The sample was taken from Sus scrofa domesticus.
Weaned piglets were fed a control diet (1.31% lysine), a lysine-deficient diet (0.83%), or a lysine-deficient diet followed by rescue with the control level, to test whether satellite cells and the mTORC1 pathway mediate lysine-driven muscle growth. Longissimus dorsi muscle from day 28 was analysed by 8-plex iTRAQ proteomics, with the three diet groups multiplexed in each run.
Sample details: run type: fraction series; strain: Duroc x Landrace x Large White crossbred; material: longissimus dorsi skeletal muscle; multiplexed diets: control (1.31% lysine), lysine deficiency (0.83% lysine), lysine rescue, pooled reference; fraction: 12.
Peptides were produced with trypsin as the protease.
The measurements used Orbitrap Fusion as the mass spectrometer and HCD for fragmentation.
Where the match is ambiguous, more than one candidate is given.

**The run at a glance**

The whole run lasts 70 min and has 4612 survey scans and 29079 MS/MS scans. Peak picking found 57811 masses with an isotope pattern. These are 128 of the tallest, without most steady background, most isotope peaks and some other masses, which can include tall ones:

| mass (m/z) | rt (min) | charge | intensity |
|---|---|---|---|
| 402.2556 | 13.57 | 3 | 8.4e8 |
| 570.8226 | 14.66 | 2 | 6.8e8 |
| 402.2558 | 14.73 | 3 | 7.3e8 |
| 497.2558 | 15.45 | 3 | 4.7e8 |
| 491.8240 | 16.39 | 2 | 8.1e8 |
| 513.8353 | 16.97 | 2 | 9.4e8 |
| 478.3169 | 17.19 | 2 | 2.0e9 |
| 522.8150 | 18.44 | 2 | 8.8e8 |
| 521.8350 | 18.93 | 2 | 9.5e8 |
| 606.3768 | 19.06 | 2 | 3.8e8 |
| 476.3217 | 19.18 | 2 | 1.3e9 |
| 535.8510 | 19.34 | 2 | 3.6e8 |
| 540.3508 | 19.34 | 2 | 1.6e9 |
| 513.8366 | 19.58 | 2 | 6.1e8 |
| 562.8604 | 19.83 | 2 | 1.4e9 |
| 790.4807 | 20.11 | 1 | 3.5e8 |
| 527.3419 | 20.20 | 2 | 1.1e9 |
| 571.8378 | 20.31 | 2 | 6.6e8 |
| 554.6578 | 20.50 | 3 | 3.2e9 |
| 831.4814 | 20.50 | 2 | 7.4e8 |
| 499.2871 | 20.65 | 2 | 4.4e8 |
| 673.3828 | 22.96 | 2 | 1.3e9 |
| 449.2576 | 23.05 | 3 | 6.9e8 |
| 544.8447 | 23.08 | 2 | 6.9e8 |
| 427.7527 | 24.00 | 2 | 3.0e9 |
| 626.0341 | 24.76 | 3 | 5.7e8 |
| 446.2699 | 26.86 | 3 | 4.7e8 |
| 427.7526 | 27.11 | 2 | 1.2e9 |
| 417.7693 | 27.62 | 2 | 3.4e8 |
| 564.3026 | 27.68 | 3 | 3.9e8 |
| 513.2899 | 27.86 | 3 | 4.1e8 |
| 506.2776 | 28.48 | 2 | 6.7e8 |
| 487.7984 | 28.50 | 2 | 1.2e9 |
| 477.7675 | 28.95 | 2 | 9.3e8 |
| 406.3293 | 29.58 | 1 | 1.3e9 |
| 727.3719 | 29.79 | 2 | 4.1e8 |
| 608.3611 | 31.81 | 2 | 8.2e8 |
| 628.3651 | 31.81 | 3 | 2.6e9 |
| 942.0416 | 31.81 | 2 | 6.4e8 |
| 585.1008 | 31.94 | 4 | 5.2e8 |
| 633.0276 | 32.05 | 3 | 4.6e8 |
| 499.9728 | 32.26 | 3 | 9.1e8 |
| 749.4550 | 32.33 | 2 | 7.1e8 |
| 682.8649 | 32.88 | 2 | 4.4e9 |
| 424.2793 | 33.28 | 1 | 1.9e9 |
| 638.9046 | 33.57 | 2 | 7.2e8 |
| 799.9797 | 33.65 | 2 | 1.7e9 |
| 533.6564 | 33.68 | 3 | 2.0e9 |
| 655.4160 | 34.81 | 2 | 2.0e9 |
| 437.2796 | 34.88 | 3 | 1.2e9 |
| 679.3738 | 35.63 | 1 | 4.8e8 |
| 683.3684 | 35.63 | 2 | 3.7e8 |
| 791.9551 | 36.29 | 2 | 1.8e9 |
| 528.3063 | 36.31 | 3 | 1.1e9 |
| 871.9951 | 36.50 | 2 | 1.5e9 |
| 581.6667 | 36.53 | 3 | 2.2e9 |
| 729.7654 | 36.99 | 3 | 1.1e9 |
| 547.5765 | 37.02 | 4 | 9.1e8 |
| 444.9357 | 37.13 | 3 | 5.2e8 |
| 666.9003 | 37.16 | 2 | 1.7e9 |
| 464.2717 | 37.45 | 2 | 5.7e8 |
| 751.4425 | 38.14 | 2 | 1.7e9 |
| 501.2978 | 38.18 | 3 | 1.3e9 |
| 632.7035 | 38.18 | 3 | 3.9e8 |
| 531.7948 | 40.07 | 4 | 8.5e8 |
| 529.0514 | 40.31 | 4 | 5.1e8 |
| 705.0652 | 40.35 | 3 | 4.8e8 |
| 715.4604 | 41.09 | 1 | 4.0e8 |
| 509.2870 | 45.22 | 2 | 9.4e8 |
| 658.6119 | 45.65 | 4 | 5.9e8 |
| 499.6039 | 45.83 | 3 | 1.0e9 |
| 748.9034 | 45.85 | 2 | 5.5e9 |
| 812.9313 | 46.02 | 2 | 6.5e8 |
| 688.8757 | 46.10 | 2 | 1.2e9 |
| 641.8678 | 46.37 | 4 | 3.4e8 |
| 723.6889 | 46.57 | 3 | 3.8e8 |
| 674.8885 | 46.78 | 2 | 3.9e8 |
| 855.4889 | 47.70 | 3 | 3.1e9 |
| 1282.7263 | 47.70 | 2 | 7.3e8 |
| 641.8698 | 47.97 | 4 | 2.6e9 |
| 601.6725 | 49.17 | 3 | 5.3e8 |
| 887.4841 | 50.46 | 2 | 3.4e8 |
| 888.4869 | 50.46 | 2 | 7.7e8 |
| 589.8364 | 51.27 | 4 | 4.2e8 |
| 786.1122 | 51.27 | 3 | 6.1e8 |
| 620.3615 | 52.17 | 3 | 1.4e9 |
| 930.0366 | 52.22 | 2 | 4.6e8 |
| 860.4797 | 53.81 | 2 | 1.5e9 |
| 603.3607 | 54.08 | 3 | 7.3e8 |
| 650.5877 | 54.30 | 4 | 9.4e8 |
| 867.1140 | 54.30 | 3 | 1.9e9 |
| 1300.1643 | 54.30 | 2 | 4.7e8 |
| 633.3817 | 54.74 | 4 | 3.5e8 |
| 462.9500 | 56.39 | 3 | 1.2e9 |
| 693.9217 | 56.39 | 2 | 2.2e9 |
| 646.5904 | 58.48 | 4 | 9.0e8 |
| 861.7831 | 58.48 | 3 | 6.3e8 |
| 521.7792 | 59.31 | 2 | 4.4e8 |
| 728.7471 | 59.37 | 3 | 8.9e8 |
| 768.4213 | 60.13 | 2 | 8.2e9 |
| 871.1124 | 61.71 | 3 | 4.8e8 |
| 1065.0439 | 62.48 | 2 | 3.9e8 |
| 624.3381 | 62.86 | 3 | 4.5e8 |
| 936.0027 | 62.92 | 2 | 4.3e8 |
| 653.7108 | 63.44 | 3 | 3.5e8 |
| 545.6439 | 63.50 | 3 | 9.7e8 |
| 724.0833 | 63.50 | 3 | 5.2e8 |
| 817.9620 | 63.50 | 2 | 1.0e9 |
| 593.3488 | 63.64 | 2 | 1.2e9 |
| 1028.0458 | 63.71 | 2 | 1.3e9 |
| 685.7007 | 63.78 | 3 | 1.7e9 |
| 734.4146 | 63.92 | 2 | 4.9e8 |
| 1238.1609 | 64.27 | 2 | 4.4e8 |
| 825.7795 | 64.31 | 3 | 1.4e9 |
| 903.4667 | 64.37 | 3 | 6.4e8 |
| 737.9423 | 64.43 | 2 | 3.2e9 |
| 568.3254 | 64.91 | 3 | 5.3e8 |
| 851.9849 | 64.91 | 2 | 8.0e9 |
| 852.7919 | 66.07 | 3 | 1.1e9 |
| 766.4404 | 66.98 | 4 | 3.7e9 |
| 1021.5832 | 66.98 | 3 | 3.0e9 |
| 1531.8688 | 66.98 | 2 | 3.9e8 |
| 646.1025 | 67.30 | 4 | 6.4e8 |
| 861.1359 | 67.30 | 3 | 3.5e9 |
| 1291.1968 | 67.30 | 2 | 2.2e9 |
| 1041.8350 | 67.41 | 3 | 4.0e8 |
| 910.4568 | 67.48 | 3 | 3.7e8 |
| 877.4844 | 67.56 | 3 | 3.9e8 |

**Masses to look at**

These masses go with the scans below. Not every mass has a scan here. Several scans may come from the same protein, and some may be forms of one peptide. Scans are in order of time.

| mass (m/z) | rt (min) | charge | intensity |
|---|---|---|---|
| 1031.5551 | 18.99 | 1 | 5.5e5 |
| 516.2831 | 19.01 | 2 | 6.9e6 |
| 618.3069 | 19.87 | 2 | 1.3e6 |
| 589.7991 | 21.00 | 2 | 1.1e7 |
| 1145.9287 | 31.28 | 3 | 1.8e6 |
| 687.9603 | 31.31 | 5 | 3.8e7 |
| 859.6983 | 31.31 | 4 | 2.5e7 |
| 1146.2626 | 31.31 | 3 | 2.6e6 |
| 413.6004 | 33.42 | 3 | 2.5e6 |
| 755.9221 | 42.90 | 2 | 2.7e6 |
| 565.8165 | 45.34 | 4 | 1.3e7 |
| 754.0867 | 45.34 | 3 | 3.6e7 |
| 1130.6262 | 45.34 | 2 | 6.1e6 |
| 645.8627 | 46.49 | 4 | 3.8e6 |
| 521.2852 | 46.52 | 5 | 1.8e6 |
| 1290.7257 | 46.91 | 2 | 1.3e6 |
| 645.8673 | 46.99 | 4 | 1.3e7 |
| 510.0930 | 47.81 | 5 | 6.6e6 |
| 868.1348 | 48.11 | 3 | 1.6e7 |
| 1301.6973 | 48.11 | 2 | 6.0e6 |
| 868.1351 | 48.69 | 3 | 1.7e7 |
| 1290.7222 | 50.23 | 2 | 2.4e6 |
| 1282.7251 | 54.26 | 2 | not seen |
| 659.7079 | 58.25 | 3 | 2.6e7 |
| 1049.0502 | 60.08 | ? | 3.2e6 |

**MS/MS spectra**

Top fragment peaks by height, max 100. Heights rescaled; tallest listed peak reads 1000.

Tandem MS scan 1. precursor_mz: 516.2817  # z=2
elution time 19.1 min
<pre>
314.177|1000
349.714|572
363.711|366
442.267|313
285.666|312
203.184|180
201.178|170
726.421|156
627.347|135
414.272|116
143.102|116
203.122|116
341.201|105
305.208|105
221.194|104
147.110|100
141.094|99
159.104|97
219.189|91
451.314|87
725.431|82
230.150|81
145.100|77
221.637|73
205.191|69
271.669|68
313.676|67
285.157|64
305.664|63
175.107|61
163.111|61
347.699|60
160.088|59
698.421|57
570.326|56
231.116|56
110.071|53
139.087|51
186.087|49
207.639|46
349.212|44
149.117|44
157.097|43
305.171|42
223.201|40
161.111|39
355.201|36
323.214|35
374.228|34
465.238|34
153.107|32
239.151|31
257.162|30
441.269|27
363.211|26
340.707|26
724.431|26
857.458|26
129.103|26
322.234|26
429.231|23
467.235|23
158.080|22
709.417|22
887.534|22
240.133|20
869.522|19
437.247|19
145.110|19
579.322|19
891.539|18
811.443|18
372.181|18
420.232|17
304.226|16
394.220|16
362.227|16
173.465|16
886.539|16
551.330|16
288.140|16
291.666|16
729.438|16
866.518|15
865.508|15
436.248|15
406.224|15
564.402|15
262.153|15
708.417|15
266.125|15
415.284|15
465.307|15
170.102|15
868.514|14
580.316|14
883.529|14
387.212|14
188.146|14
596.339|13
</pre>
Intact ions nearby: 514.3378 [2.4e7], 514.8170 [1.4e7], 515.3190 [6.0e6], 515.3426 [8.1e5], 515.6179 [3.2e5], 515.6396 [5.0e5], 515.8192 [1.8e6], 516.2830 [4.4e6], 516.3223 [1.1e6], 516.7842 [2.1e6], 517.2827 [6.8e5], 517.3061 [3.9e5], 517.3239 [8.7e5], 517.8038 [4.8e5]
Assignments: [(175.107, "y(2) +VG"), (442.267, "b(1) +(+304.21)-H"), (570.326, "b(2) +Q"), (627.347, "b(3) +G"), (726.421, "b(4) +V"), (363.711, "b(4) 2+"), (857.458, "b(5) +M"), (429.231, "b(5) 2+"), (157.097, "y(2)-H2O"), (355.201, "b(4)-NH3 2+"), (414.272, "a(1)"), (698.421, "a(4)"), (110.071, "imm. H"), (305.208, "intact tag")]
Rank 1: (+304.21)-HQGVMVG
Certainty: 85%
From: Actin, alpha skeletal muscle (ACTA1, P68137) (or a close relative)

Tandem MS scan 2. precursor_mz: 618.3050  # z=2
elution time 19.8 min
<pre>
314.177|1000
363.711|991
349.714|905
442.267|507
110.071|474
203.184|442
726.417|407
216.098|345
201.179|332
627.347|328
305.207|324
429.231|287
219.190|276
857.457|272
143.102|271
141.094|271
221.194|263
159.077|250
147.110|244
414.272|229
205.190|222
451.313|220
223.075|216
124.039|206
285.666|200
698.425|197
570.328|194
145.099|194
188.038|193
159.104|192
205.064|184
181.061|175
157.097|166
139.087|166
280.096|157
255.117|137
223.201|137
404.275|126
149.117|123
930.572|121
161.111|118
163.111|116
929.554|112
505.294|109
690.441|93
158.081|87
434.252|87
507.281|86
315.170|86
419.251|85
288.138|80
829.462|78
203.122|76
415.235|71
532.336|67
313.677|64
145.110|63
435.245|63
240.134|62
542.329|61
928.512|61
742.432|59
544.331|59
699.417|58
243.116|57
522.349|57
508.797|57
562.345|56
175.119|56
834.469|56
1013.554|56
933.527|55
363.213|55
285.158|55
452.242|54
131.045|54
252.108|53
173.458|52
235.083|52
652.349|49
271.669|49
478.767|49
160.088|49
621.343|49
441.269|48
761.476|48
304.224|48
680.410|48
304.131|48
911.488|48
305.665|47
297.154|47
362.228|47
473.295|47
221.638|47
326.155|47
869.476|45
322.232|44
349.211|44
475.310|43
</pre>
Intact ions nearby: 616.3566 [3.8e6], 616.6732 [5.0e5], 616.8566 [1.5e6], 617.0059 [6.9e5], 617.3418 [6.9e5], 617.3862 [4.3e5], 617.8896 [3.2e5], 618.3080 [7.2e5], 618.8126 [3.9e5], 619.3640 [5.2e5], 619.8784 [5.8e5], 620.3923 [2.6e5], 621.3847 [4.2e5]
Against scan 1, this peptide measures about 204.05 Da heavier. The peaks in common include that scan's b(1), b(2), b(3), b(4), b(4) 2+, b(5) and b(5) 2+.
Assignments: [(223.075, "y(2) +M(+15.99)G"), (280.096, "y(3) +G"), (442.267, "b(1) +(+304.21)-H"), (570.328, "b(2) +Q"), (627.347, "b(3) +G"), (726.417, "b(4) +V"), (363.711, "b(4) 2+"), (857.457, "b(5) +M"), (429.231, "b(5) 2+"), (478.767, "b(6) 2+ +V"), (1013.554, "b(7) +G"), (507.281, "b(7) 2+"), (159.077, "y(2)-CH4SO"), (205.064, "y(2)-H2O"), (216.098, "y(3)-CH4SO"), (414.272, "a(1)"), (542.329, "a(2)"), (698.425, "a(4)"), (829.462, "a(5)"), (288.138, "internal GVM"), (304.131, "internal VGM(+15.99)"), (110.071, "imm. H")]
Rank 1: (+304.21)-HQGVMVGM(+15.99)G
Certainty: 99%
From: Actin, alpha skeletal muscle (ACTA1, P68137) (or a close relative)

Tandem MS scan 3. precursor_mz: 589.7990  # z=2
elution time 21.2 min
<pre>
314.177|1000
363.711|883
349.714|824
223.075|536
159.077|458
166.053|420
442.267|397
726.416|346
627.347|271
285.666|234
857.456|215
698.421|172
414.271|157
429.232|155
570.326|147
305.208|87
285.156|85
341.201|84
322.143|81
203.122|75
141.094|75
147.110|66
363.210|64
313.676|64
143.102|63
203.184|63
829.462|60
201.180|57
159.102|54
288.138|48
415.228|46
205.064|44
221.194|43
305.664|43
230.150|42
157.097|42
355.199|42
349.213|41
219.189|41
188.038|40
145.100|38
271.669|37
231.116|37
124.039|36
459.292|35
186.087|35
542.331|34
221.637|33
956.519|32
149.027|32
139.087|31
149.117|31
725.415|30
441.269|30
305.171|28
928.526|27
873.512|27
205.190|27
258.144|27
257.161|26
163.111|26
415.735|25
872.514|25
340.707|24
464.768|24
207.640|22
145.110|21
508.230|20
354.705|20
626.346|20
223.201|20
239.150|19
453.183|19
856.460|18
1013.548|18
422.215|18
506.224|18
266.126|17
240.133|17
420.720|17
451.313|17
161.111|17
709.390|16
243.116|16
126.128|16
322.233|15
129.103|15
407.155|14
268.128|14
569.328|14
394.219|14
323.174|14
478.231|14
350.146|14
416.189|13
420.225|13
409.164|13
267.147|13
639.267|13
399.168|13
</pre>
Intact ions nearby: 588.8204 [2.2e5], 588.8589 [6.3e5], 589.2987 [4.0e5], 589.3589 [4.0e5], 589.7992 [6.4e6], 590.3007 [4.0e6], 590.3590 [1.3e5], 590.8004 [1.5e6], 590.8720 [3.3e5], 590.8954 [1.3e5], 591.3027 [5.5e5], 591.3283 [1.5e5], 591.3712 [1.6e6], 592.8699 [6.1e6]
Against scan 2, the neutral mass is about 57.01 Da lighter. Shared peaks include that scan's b(1), b(2), b(3), b(4), b(4) 2+, b(5), b(5) 2+ and b(7).
Assignments: [(166.053, "y(1) +M(+15.99)"), (223.075, "y(2) +G"), (322.143, "y(3) +V"), (453.183, "y(4) +M"), (442.267, "b(1) +(+304.21)-H"), (570.326, "b(2) +Q"), (627.347, "b(3) +G"), (726.416, "b(4) +V"), (363.711, "b(4) 2+"), (857.456, "b(5) +M"), (429.232, "b(5) 2+"), (956.519, "b(6) +V"), (1013.548, "b(7) +G"), (159.077, "y(2)-CH4SO"), (205.064, "y(2)-H2O"), (258.144, "y(3)-CH4SO"), (709.390, "b(4)-NH3"), (354.705, "b(4)-H2O 2+"), (355.199, "b(4)-NH3 2+"), (420.225, "b(5)-H2O 2+"), (420.720, "b(5)-NH3 2+"), (414.271, "a(1)"), (542.331, "a(2)"), (698.421, "a(4)"), (829.462, "a(5)"), (928.526, "a(6)"), (129.103, "internal GV-CO"), (157.097, "internal GV"), (186.087, "internal QG"), (203.122, "internal VM-CO"), (231.116, "internal VM"), (285.156, "internal QGV"), (288.138, "internal GVM"), (305.208, "intact tag")]
Rank 1: (+304.21)-HQGVMVGM(+15.99)
Certainty: 99%
From: Actin, alpha skeletal muscle (ACTA1, P68137) (or a close relative)

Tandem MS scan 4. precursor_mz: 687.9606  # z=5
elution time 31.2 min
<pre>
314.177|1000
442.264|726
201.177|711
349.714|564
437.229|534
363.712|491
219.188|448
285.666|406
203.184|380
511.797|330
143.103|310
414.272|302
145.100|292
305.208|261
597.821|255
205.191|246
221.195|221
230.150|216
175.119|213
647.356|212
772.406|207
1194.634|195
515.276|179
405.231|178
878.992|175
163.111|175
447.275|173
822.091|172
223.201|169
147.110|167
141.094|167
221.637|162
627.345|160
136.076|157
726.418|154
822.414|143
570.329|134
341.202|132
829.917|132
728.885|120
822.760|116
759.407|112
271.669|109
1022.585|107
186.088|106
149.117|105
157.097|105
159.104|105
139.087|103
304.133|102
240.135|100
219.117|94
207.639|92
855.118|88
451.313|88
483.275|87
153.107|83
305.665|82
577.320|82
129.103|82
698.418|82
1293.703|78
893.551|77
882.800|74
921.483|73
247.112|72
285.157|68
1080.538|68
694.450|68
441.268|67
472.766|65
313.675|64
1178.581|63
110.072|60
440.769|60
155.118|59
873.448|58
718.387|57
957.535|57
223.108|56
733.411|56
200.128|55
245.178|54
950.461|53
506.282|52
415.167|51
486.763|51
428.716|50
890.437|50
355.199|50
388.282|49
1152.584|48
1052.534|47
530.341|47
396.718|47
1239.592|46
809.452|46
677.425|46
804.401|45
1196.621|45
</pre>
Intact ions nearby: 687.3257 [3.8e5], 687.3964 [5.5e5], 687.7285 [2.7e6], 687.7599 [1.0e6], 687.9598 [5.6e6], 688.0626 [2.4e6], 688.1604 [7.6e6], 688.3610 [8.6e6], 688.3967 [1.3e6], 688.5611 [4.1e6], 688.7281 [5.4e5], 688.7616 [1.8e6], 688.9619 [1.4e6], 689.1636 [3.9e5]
Relative to scan 2, the neutral mass is about 2200.17 Da heavier. Recurring here: scan 2's b(1), b(2), b(3), b(4) and b(4) 2+.
Assignments: [(175.119, "y(1) +R"), (694.450, "y(3) +SK(+304.21)"), (893.551, "y(5) +AQ"), (447.275, "y(5) 2+"), (1022.585, "y(6) +E"), (511.797, "y(6) 2+"), (1194.634, "y(8) +GD"), (597.821, "y(8) 2+"), (1293.703, "y(9) +V"), (647.356, "y(9) 2+"), (728.885, "y(10) 2+ +Y"), (772.406, "y(11) 2+ +S"), (829.917, "y(12) 2+ +D"), (759.407, "y(15) 3+ +GQK(+304.21)"), (822.091, "y(17) 3+ +GM"), (855.118, "y(18) 3+ +V"), (442.264, "b(1) +(+304.21)-H"), (221.637, "b(1) 2+"), (570.329, "b(2) +Q"), (285.666, "b(2) 2+"), (627.345, "b(3) +G"), (314.177, "b(3) 2+"), (726.418, "b(4) +V"), (363.712, "b(4) 2+"), (873.448, "b(5) +M(+15.99)"), (437.229, "b(5) 2+"), (486.763, "b(6) 2+ +V"), (515.276, "b(7) 2+ +G"), (677.425, "y(3)-NH3"), (305.665, "b(3)-NH3 2+"), (355.199, "b(4)-NH3 2+"), (809.452, "b(5)-CH4SO"), (428.716, "b(5)-NH3 2+"), (414.272, "a(1)"), (698.418, "a(4)"), (129.103, "internal GV-CO"), (157.097, "internal GV"), (186.088, "internal QG"), (219.117, "internal VM(+15.99)-CO"), (247.112, "internal VM(+15.99)"), (285.157, "internal QGV"), (304.133, "internal GVM(+15.99)"), (733.411, "internal GQK(+304.21)D"), (110.072, "imm. H"), (136.076, "imm. Y")]
Rank 1: (+304.21)-HQGVM(+15.99)VGMGQK(+304.21)DSYVGDEAQSK(+304.21)R
Certainty: 99%
From: Actin, alpha skeletal muscle (ACTA1, P68137) (or a close relative)

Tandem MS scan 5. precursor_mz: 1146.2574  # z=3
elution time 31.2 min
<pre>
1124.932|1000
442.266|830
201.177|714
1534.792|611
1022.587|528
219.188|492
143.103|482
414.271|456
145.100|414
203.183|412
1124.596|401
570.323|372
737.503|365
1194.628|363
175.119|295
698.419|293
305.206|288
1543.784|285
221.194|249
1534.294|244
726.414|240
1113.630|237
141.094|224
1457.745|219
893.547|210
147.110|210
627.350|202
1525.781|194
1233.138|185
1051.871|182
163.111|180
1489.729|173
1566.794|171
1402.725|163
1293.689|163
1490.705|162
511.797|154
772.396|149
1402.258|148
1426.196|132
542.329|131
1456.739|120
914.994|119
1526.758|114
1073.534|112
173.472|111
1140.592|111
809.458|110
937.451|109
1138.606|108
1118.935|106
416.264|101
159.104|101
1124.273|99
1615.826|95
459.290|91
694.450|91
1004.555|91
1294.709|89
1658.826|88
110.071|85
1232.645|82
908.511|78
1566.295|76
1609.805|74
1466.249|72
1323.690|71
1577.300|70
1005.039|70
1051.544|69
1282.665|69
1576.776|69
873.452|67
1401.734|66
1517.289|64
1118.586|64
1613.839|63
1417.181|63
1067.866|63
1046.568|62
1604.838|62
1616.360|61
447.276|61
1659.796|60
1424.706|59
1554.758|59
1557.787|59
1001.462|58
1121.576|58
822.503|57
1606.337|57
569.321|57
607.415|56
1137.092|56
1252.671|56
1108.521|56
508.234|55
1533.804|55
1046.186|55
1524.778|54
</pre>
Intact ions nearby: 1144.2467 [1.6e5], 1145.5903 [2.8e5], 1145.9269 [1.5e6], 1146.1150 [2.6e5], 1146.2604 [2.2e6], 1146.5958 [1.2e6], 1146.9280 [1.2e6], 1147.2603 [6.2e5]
Assignments: [(175.119, "y(1) +R"), (607.415, "y(2) +K(+304.21)"), (694.450, "y(3) +S"), (822.503, "y(4) +Q"), (893.547, "y(5) +A"), (447.276, "y(5) 2+"), (1022.587, "y(6) +E"), (511.797, "y(6) 2+"), (569.321, "y(7) 2+ +D"), (1194.628, "y(8) +G"), (1293.689, "y(9) +V"), (1543.784, "y(11) +SY"), (772.396, "y(11) 2+"), (1658.826, "y(12) +D"), (1138.606, "y(15) 2+ +GQK(+304.21)"), (1232.645, "y(17) 2+ +GM"), (442.266, "b(1) +(+304.21)-H"), (570.323, "b(2) +Q"), (627.350, "b(3) +G"), (726.414, "b(4) +V"), (873.452, "b(5) +M(+15.99)"), (1121.576, "b(15) 2+"), (1525.781, "y(11)-H2O"), (1526.758, "y(11)-NH3"), (1424.706, "y(21)-H2O 2+"), (809.458, "b(5)-CH4SO"), (414.271, "a(1)"), (542.329, "a(2)"), (698.419, "a(4)"), (1124.596, "precursor-CH4SO 3+"), (110.071, "imm. H"), (1124.932, "precursor-CH4SO 3+ isotope"), (1233.138, "y(17) 2+ isotope")]
Rank 1: (+304.21)-HQGVM(+15.99)VGMGQK(+304.21)DSYVGDEAQSK(+304.21)R at M+1
Certainty: 75%
Could also be: (+304.21)-HQGVM(+15.99)VGMGQ(+0.98)K(+304.21)DSYVGDEAQSK(+304.21)R (confidence 10%)
From: Actin, alpha skeletal muscle (ACTA1, P68137) (or a close relative)

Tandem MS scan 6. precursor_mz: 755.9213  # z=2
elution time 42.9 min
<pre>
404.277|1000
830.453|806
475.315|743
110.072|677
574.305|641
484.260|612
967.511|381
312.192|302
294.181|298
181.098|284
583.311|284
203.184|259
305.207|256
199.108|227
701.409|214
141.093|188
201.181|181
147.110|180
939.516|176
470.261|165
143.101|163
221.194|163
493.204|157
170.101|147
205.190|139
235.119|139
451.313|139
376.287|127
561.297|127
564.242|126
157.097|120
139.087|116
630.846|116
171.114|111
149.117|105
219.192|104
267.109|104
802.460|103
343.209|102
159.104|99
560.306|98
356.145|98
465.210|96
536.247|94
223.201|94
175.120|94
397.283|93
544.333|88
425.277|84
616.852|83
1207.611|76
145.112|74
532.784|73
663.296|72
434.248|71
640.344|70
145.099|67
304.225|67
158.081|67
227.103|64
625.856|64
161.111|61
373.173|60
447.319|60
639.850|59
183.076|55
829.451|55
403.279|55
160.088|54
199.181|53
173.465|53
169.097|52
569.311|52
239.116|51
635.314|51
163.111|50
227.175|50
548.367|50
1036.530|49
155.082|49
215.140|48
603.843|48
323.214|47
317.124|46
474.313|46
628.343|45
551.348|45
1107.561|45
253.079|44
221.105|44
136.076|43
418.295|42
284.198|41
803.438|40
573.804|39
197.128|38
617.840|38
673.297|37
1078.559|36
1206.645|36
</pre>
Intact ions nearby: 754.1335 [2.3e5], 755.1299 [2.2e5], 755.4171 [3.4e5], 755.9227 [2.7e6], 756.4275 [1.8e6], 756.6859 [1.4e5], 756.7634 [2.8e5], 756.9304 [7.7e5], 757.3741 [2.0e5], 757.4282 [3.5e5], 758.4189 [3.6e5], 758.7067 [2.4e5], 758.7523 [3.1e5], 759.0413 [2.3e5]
Assignments: [(544.333, "y(5)"), (1036.530, "y(9)"), (1107.561, "y(10) +A"), (404.277, "b(1) +(+304.21)-V"), (475.315, "b(2) +A"), (701.409, "b(4) +PE"), (830.453, "b(5) +E"), (967.511, "b(6) +H"), (484.260, "b(6) 2+"), (532.784, "b(7) 2+ +P"), (583.311, "b(8) 2+ +T"), (639.850, "b(9) 2+ +L"), (215.140, "y(2)-H2O"), (574.305, "b(8)-H2O 2+"), (630.846, "b(9)-H2O 2+"), (376.287, "a(1)"), (447.319, "a(2)"), (802.460, "a(5)"), (939.516, "a(6)"), (169.097, "internal AP"), (171.114, "internal PT-CO"), (181.098, "internal PT-H2O"), (199.108, "internal PT"), (199.181, "internal LL-CO"), (227.103, "internal PE"), (227.175, "internal LL"), (235.119, "internal HP"), (267.109, "internal EH"), (294.181, "internal PTL-H2O"), (312.192, "internal PTL"), (356.145, "internal PEE"), (425.277, "internal PTLL"), (465.210, "internal EHPT"), (493.204, "internal PEEH"), (110.072, "imm. H")]
Rank 1: (+304.21)-VAPEEHPTLLT
Certainty: 99%
From: Actin, alpha skeletal muscle (ACTA1, P68137)

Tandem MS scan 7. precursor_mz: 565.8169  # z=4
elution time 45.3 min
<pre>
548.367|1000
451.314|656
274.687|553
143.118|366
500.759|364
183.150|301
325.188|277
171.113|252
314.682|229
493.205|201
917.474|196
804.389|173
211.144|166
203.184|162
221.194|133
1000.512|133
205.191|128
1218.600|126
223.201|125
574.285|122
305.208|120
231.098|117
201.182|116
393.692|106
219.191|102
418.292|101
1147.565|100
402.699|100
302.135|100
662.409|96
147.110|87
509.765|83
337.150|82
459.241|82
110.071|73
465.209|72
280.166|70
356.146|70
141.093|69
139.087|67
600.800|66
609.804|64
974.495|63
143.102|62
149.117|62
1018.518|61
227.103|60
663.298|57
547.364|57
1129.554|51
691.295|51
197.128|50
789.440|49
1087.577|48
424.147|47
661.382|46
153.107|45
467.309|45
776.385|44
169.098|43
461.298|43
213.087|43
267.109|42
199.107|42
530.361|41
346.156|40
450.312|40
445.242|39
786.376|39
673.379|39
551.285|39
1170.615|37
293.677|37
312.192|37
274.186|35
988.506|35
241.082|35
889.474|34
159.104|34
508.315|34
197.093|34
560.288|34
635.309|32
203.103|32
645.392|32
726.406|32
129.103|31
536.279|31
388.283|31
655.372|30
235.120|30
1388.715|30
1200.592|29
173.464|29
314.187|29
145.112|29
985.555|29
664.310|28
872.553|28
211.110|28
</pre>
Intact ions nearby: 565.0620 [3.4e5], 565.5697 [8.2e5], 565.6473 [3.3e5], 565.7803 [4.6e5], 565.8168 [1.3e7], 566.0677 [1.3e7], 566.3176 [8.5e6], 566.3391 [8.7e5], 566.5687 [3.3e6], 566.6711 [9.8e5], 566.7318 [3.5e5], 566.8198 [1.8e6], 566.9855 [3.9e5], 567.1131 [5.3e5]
Assignments: [(451.314, "y(1) +K(+304.21)"), (548.367, "y(2) +P"), (274.687, "y(2) 2+"), (662.409, "y(3) +N"), (872.553, "y(5) +PL"), (171.113, "b(2) +VA"), (663.298, "b(6)"), (974.495, "b(9) +PTL"), (1087.577, "b(10) +L"), (1388.715, "b(13) +TEA"), (530.361, "y(2)-H2O"), (645.392, "y(3)-NH3"), (1170.615, "b(11)-H2O"), (143.118, "a(2)"), (635.309, "a(6)"), (302.135, "internal TEA"), (312.192, "internal PTL"), (325.188, "internal PLN"), (356.146, "internal PEE"), (465.209, "internal EHPT"), (493.205, "internal PEEH"), (110.071, "imm. H")]
Rank 1: VAPEEHPTLLTEAPLNPK(+304.21)
Certainty: 90%
From: Actin, alpha skeletal muscle (ACTA1, P68137)

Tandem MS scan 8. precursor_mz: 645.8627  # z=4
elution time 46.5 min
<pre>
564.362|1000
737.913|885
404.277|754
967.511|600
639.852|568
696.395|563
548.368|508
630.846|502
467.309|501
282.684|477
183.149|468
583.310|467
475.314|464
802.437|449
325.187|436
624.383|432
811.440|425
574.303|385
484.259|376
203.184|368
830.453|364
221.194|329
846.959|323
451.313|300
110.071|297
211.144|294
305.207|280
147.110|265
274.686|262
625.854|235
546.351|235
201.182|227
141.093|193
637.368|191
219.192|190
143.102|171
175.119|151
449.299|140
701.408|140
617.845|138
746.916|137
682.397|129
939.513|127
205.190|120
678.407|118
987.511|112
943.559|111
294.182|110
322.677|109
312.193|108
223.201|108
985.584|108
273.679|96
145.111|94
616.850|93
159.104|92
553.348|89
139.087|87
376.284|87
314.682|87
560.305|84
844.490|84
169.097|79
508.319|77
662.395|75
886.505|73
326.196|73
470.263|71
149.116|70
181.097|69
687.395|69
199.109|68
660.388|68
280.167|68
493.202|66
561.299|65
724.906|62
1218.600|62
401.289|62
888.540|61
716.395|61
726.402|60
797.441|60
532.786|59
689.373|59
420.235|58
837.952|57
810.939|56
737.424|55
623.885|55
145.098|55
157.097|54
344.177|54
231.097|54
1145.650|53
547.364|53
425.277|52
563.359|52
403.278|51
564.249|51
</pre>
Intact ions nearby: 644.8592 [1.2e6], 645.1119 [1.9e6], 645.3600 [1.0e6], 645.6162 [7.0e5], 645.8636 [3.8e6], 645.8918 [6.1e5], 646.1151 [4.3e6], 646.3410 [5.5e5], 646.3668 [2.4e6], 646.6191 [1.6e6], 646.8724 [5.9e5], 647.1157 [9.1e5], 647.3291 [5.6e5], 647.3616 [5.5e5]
Against scan 6, this peptide measures about 1069.59 Da heavier. Shared peaks include that scan's b(2), b(4), b(5), b(6), b(6) 2+, b(7) 2+, b(8) 2+ and b(9) 2+.
Assignments: [(451.313, "y(1) +K(+304.21)"), (564.362, "y(2) +P(+15.99)"), (282.684, "y(2) 2+"), (678.407, "y(3) +N"), (888.540, "y(5) +PL"), (726.402, "y(17) 3+"), (404.277, "b(1) +(+304.21)-V"), (475.314, "b(2) +A"), (701.408, "b(4) +PE"), (830.453, "b(5) +E"), (967.511, "b(6) +H"), (484.259, "b(6) 2+"), (532.786, "b(7) 2+ +P"), (583.310, "b(8) 2+ +T"), (639.852, "b(9) 2+ +L"), (696.395, "b(10) 2+ +L"), (746.916, "b(11) 2+ +T"), (811.440, "b(12) 2+ +E"), (846.959, "b(13) 2+ +A"), (546.351, "y(2)-H2O"), (574.303, "b(8)-H2O 2+"), (630.846, "b(9)-H2O 2+"), (687.395, "b(10)-H2O 2+"), (737.913, "b(11)-H2O 2+"), (802.437, "b(12)-H2O 2+"), (837.952, "b(13)-H2O 2+"), (376.284, "a(1)"), (939.513, "a(6)"), (169.097, "internal AP"), (181.097, "internal PT-H2O"), (183.149, "internal PL-CO"), (199.109, "internal PT"), (211.144, "internal PL"), (231.097, "internal TE"), (294.182, "internal PTL-H2O"), (312.193, "internal PTL"), (325.187, "internal PLN"), (425.277, "internal PTLL"), (493.202, "internal PEEH"), (110.071, "imm. H")]
Rank 1: (+304.21)-VAPEEHPTLLTEAPLNP(+15.99)K(+304.21)
Certainty: 75%
From: Actin, alpha skeletal muscle (ACTA1, P68137), if the peptide is right

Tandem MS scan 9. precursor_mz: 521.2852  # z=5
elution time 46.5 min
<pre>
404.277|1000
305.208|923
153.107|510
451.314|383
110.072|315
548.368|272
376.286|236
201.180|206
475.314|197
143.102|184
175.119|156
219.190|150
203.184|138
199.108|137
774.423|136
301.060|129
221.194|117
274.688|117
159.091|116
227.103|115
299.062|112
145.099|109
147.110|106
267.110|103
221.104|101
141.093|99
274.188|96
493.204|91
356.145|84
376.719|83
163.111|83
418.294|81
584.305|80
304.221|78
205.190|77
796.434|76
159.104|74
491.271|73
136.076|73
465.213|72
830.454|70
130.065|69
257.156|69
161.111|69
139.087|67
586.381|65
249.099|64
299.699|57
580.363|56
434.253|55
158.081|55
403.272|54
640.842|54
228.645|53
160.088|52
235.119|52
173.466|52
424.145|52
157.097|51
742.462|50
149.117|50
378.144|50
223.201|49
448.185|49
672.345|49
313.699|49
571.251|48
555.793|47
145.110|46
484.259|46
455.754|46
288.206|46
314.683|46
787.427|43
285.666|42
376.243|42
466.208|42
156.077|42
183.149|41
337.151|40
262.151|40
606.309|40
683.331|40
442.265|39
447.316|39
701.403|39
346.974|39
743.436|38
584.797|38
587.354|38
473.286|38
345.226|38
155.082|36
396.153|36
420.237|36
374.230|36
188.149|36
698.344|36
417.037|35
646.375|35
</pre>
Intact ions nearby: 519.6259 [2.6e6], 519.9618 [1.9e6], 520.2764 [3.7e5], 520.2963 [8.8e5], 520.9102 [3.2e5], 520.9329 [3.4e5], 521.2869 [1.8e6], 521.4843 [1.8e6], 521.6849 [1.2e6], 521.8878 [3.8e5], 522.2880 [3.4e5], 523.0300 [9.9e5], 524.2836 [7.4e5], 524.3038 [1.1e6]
Assignments: no ion series assigned
Rank 1: not identified

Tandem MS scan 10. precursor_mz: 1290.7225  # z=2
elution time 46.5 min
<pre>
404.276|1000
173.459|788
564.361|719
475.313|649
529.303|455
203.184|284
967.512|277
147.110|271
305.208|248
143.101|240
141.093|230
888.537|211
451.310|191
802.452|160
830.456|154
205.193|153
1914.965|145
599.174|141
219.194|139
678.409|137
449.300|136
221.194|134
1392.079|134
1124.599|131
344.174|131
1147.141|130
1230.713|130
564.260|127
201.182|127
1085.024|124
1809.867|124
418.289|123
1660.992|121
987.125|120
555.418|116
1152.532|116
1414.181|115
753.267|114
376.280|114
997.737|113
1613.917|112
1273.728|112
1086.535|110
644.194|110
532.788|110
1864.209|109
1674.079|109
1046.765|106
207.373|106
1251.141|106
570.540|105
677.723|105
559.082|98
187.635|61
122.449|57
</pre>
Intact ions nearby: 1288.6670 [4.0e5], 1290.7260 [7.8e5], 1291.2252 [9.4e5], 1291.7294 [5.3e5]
Assignments: [(451.310, "y(1) +K(+304.21)"), (564.361, "y(2) +P(+15.99)"), (678.409, "y(3) +N"), (888.537, "y(5) +PL"), (1613.917, "y(12)"), (404.276, "b(1) +(+304.21)-V"), (475.313, "b(2) +A"), (830.456, "b(5) +PEE"), (967.512, "b(6) +H"), (376.280, "a(1)"), (802.452, "a(5)"), (305.208, "intact tag")]
Rank 1: (+304.21)-VAPEEHPTLLTEAPLNP(+15.99)K(+304.21)
Certainty: 40%
From: Actin, alpha skeletal muscle (ACTA1, P68137), if the peptide is right

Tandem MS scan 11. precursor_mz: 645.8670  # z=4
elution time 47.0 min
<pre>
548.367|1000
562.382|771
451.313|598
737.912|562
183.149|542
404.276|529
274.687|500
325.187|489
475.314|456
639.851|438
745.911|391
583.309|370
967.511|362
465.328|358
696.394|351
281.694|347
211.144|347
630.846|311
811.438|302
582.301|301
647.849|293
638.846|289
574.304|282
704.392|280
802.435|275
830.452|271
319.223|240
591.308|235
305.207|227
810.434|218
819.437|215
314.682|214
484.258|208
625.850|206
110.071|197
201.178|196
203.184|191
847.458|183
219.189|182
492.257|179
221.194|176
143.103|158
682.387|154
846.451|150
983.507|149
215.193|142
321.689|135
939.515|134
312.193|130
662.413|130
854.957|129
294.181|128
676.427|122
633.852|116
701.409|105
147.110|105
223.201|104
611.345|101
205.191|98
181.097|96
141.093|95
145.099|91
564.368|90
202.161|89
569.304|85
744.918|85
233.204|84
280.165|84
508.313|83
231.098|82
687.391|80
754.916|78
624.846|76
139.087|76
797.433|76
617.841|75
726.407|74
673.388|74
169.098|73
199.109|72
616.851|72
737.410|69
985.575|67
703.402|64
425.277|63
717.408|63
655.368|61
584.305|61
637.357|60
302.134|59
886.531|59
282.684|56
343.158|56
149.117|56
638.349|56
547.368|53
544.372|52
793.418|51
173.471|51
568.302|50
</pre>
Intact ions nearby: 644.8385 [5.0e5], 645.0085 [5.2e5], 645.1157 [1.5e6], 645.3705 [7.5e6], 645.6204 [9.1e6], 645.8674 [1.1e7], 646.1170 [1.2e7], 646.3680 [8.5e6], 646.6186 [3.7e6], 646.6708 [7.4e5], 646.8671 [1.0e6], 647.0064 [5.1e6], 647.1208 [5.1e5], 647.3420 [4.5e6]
Assignments: [(451.313, "y(1) +K(+304.21)"), (548.367, "y(2) +P"), (274.687, "y(2) 2+"), (662.413, "y(3) +N"), (726.407, "y(17) 3+"), (404.276, "b(1) +(+304.21)-V"), (475.314, "b(2) +A"), (701.409, "b(4) +PE"), (830.452, "b(5) +E"), (967.511, "b(6) +H"), (484.258, "b(6) 2+"), (591.308, "b(8) 2+ +P(+15.99)T"), (647.849, "b(9) 2+ +L"), (704.392, "b(10) 2+ +L"), (754.916, "b(11) 2+ +T"), (819.437, "b(12) 2+ +E"), (854.957, "b(13) 2+ +A"), (582.301, "b(8)-H2O 2+"), (638.846, "b(9)-H2O 2+"), (745.911, "b(11)-H2O 2+"), (810.434, "b(12)-H2O 2+"), (544.372, "a(3)"), (939.515, "a(6)"), (302.134, "internal TEA"), (325.187, "internal PLN"), (110.071, "imm. H")]
Rank 1: (+304.21)-VAPEEHP(+15.99)TLLTEAPLNPK(+304.21)
Certainty: 40%
Could also be: (+304.21)-VAP(+15.99)EEHPTLLTEAPLNPK(+304.21) (confidence 10%); (+304.21)-VAPEEHPTLLTEAP(+15.99)LNPK(+304.21) (confidence 10%)
From: Actin, alpha skeletal muscle (ACTA1, P68137), if the peptide is right

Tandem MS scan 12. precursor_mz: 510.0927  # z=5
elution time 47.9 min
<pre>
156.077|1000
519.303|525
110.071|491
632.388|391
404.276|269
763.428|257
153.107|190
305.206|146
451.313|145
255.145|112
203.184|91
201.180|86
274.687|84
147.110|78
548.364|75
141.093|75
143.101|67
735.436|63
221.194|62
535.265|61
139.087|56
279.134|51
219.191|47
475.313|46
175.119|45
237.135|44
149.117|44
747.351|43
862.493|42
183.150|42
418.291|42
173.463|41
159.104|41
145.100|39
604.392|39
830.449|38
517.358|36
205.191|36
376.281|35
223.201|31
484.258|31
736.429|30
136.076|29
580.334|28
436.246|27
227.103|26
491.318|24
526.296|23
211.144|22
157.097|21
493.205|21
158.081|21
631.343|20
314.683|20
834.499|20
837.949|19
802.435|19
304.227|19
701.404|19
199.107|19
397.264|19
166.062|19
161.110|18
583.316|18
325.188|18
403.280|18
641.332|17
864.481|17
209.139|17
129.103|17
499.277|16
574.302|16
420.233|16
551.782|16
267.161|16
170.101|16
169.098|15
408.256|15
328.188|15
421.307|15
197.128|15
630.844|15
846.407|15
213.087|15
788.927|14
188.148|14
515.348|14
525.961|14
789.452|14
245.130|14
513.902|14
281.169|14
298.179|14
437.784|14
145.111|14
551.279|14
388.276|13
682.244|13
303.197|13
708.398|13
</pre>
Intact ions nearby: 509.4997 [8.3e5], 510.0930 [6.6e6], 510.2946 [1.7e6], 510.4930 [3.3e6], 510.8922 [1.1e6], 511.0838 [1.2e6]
Relative to scan 7, the neutral mass is about 286.19 Da heavier. Shared peaks include that scan's y(1), y(2) and y(2) 2+.
Assignments: [(451.313, "y(1) +K(+304.21)"), (548.364, "y(2) +P"), (274.687, "y(2) 2+"), (404.276, "b(1) +(+304.21)-V"), (475.313, "b(2) +A"), (701.404, "b(4) +PE"), (830.449, "b(5) +E"), (484.258, "b(6) 2+ +H"), (574.302, "b(8) 2+ +PT(-18.01)"), (630.844, "b(9) 2+ +L"), (802.435, "b(12) 2+ +LTE"), (837.949, "b(13) 2+ +A"), (376.281, "a(1)"), (110.071, "imm. H"), (631.343, "b(9) 2+ isotope")]
Rank 1: (+304.21)-VAPEEHPT(-18.01)LLTEAPLNPK(+304.21)
Certainty: 70%
Could also be: (+304.21)-VAPEEHPTLLTE(-18.01)APLNPK(+304.21) (confidence 10%)
From: Actin, alpha skeletal muscle (ACTA1, P68137), if the peptide is right

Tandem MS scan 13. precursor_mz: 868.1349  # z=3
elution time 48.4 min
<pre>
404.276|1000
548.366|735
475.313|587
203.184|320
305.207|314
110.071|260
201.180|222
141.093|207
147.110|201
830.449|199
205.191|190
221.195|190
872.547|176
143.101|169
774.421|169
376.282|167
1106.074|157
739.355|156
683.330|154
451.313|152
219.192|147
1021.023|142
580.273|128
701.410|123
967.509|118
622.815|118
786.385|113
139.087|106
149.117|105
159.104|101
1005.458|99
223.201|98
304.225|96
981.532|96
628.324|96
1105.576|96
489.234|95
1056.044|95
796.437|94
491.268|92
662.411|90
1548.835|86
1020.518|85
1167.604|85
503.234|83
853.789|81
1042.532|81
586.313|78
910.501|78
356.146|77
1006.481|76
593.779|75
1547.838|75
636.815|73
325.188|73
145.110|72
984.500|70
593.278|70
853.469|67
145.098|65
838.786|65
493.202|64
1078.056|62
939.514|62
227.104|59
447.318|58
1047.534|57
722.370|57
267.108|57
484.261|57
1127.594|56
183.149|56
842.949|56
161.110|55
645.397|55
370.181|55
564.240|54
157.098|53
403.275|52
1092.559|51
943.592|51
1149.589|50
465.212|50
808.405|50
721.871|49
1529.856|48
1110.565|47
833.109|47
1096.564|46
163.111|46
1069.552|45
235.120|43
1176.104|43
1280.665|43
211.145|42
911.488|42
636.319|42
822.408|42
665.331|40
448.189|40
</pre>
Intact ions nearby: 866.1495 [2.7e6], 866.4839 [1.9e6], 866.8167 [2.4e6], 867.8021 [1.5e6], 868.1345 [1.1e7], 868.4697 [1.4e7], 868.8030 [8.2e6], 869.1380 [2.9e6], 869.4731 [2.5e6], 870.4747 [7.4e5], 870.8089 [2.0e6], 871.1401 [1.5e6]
Against scan 7, the neutral mass is about 342.14 Da heavier. The peaks in common include that scan's y(1), y(2), y(3) and y(5).
Assignments: [(451.313, "y(1) +K(+304.21)"), (548.366, "y(2) +P"), (662.411, "y(3) +N"), (872.547, "y(5) +PL"), (943.592, "y(6) +A"), (1110.565, "y(7) +E(+37.95)"), (404.276, "b(1) +(+304.21)-V"), (475.313, "b(2) +A"), (701.410, "b(4) +PE"), (830.449, "b(5) +E"), (967.509, "b(6) +H"), (484.261, "b(6) 2+"), (1092.559, "y(7)-H2O"), (1056.044, "y(16)-NH3 2+"), (376.282, "a(1)"), (447.318, "a(2)"), (939.514, "a(6)"), (493.202, "internal PEEH"), (110.071, "imm. H")]
Rank 1: (+304.21)-VAPEEHPTLLTEAPLNPK(+304.21) with a calcium ion in place of two protons (+37.947 Da) (unlocalised)
Certainty: 90%
From: Actin, alpha skeletal muscle (ACTA1, P68137)

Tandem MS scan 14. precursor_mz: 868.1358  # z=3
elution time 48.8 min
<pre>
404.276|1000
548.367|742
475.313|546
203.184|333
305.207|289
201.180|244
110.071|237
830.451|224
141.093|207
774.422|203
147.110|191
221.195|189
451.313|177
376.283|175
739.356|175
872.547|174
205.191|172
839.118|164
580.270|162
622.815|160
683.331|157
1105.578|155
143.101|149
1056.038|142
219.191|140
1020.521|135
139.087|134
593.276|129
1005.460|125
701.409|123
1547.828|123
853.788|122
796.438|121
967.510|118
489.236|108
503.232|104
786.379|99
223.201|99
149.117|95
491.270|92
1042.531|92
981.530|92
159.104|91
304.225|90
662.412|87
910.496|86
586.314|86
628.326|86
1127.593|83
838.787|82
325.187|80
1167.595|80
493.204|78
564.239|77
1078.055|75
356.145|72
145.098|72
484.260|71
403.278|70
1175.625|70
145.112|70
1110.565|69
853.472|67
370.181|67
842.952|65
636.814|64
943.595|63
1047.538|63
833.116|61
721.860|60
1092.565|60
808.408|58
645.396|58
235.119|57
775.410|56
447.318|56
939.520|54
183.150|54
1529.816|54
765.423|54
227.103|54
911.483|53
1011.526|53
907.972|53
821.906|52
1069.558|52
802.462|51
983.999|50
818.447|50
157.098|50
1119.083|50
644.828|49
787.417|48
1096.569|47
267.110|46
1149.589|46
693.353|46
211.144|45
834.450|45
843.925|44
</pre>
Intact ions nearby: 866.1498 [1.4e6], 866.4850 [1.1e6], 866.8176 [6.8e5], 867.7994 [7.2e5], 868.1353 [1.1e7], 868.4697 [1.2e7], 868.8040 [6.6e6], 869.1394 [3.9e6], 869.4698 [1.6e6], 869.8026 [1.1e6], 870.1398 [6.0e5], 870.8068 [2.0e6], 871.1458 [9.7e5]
Assignments: no ion series assigned
Rank 1: not identified

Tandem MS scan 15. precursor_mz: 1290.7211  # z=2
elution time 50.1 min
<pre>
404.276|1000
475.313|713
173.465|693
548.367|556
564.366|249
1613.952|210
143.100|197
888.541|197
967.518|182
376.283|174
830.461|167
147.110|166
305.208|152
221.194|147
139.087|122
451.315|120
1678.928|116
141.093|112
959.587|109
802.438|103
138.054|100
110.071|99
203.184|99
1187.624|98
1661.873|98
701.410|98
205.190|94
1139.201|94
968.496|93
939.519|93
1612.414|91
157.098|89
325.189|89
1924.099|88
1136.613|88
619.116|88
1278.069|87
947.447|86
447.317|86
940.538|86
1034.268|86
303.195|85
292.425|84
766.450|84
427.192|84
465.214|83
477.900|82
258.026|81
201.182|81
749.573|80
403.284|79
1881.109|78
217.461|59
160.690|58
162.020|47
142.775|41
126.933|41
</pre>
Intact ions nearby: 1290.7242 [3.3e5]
Relative to scan 13, this peptide measures about 21.96 Da lighter. Shared peaks include scan 13's b(1), b(2), b(4), b(5), b(6), y(1) and y(2).
Assignments: [(451.315, "y(1) +K(+304.21)"), (548.367, "y(2) +P"), (888.541, "y(5) +P(+15.99)LN"), (959.587, "y(6) +A"), (1613.952, "y(12)"), (940.538, "y(14) 2+ +EH"), (404.276, "b(1) +(+304.21)-V"), (475.313, "b(2) +A"), (701.410, "b(4) +PE"), (830.461, "b(5) +E"), (967.518, "b(6) +H"), (802.438, "b(12)-H2O 2+"), (376.283, "a(1)"), (447.317, "a(2)"), (939.519, "a(6)"), (110.071, "imm. H"), (305.208, "intact tag")]
Rank 1: (+304.21)-VAPEEHPTLLTEAP(+15.99)LNPK(+304.21)
Certainty: 60%
Could also be: (+304.21)-VAPEEHPTLLTEAPLNP(+15.99)K(+304.21) (confidence 10%)
From: Actin, alpha skeletal muscle (ACTA1, P68137), if the peptide is right

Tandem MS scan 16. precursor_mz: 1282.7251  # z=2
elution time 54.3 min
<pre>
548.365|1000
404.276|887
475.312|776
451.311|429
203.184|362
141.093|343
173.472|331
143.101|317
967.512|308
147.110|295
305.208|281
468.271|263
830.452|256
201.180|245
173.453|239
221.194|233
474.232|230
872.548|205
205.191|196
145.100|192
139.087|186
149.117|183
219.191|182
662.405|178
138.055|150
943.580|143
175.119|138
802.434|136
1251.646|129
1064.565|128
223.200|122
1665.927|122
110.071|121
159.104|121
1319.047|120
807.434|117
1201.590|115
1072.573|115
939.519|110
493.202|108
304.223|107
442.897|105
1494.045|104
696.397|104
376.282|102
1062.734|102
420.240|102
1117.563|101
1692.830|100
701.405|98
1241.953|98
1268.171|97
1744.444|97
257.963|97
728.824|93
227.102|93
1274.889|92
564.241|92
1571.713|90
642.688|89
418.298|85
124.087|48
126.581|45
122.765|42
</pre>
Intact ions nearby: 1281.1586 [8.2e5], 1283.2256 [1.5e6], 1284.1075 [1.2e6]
Against scan 7, this peptide measures about 304.20 Da heavier. Recurring here: scan 7's y(1), y(2), y(3) and y(5). Moved by the same mass: that scan's b(2) to 475.312, b(6) to 967.512.
Assignments: [(451.311, "y(1) +K(+304.21)"), (548.365, "y(2) +P"), (662.405, "y(3) +N"), (872.548, "y(5) +PL"), (943.580, "y(6) +A"), (404.276, "b(1) +(+304.21)-V"), (475.312, "b(2) +A"), (701.405, "b(4) +PE"), (830.452, "b(5) +E"), (967.512, "b(6) +H"), (1064.565, "b(7) +P"), (696.397, "b(10) 2+ +TLL"), (1072.573, "y(17)-NH3 2+"), (802.434, "b(12)-H2O 2+"), (376.282, "a(1)"), (227.102, "internal PE"), (493.202, "internal PEEH"), (110.071, "imm. H"), (305.208, "intact tag")]
Rank 1: (+304.21)-VAPEEHPTLLTEAPLNPK(+304.21)
Certainty: 99%
From: Actin, alpha skeletal muscle (ACTA1, P68137)

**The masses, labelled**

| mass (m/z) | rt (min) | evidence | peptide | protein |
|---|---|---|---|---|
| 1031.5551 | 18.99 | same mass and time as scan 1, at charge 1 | (+304.21)-HQGVMVG | ACTA1 (or a close relative) |
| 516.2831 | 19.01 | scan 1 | (+304.21)-HQGVMVG | ACTA1 (or a close relative) |
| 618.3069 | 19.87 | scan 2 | (+304.21)-HQGVMVGM(+15.99)G | ACTA1 (or a close relative) |
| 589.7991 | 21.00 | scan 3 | (+304.21)-HQGVMVGM(+15.99) | ACTA1 (or a close relative) |
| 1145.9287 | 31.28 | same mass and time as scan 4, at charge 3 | (+304.21)-HQGVM(+15.99)VGMGQK(+304.21)DSYVGDEAQSK(+304.21)R | ACTA1 (or a close relative) |
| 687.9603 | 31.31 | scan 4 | (+304.21)-HQGVM(+15.99)VGMGQK(+304.21)DSYVGDEAQSK(+304.21)R | ACTA1 (or a close relative) |
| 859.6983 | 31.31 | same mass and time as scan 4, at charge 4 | (+304.21)-HQGVM(+15.99)VGMGQK(+304.21)DSYVGDEAQSK(+304.21)R | ACTA1 (or a close relative) |
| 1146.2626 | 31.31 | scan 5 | (+304.21)-HQGVM(+15.99)VGMGQK(+304.21)DSYVGDEAQSK(+304.21)R at M+1 (uncertain) | ACTA1 (or a close relative) |
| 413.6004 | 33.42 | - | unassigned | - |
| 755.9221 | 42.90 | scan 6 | (+304.21)-VAPEEHPTLLT | ACTA1 |
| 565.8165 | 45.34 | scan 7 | VAPEEHPTLLTEAPLNPK(+304.21) | ACTA1 |
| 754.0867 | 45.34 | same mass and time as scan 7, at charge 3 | VAPEEHPTLLTEAPLNPK(+304.21) | ACTA1 |
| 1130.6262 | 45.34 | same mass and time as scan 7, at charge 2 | VAPEEHPTLLTEAPLNPK(+304.21) | ACTA1 |
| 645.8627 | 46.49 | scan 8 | (+304.21)-VAPEEHPTLLTEAPLNP(+15.99)K(+304.21) (uncertain) | ACTA1, if the peptide is right |
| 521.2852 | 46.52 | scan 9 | unassigned | - |
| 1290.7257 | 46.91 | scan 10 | (+304.21)-VAPEEHPTLLTEAPLNP(+15.99)K(+304.21) (only a guess) | ACTA1, if the peptide is right |
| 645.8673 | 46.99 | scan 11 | (+304.21)-VAPEEHP(+15.99)TLLTEAPLNPK(+304.21) (only a guess) | ACTA1, if the peptide is right |
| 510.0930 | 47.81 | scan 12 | (+304.21)-VAPEEHPT(-18.01)LLTEAPLNPK(+304.21) (uncertain) | ACTA1, if the peptide is right |
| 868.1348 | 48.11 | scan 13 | (+304.21)-VAPEEHPTLLTEAPLNPK(+304.21) + a calcium ion in place of two protons (+37.947 Da) (site open) | ACTA1 |
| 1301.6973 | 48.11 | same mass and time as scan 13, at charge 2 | (+304.21)-VAPEEHPTLLTEAPLNPK(+304.21) + a calcium ion in place of two protons (+37.947 Da) (site open) | ACTA1 |
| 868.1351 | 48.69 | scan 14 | unassigned | - |
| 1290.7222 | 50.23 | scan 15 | (+304.21)-VAPEEHPTLLTEAP(+15.99)LNPK(+304.21) (uncertain) | ACTA1, if the peptide is right |
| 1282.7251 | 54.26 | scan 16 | (+304.21)-VAPEEHPTLLTEAPLNPK(+304.21) | ACTA1 |
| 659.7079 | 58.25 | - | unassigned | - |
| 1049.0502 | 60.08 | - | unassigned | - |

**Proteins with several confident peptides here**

- Scans 1, 2, 3, 4, 5, 6, 7, 13 and 16: 6 peptides of Actin, alpha skeletal muscle (ACTA1, P68137). These scans cover residues 42-64 and 98-115 of its 377 residues. 4 of the peptides could also come from a close relative. Scans 8, 10, 11, 12 and 15 may belong here too.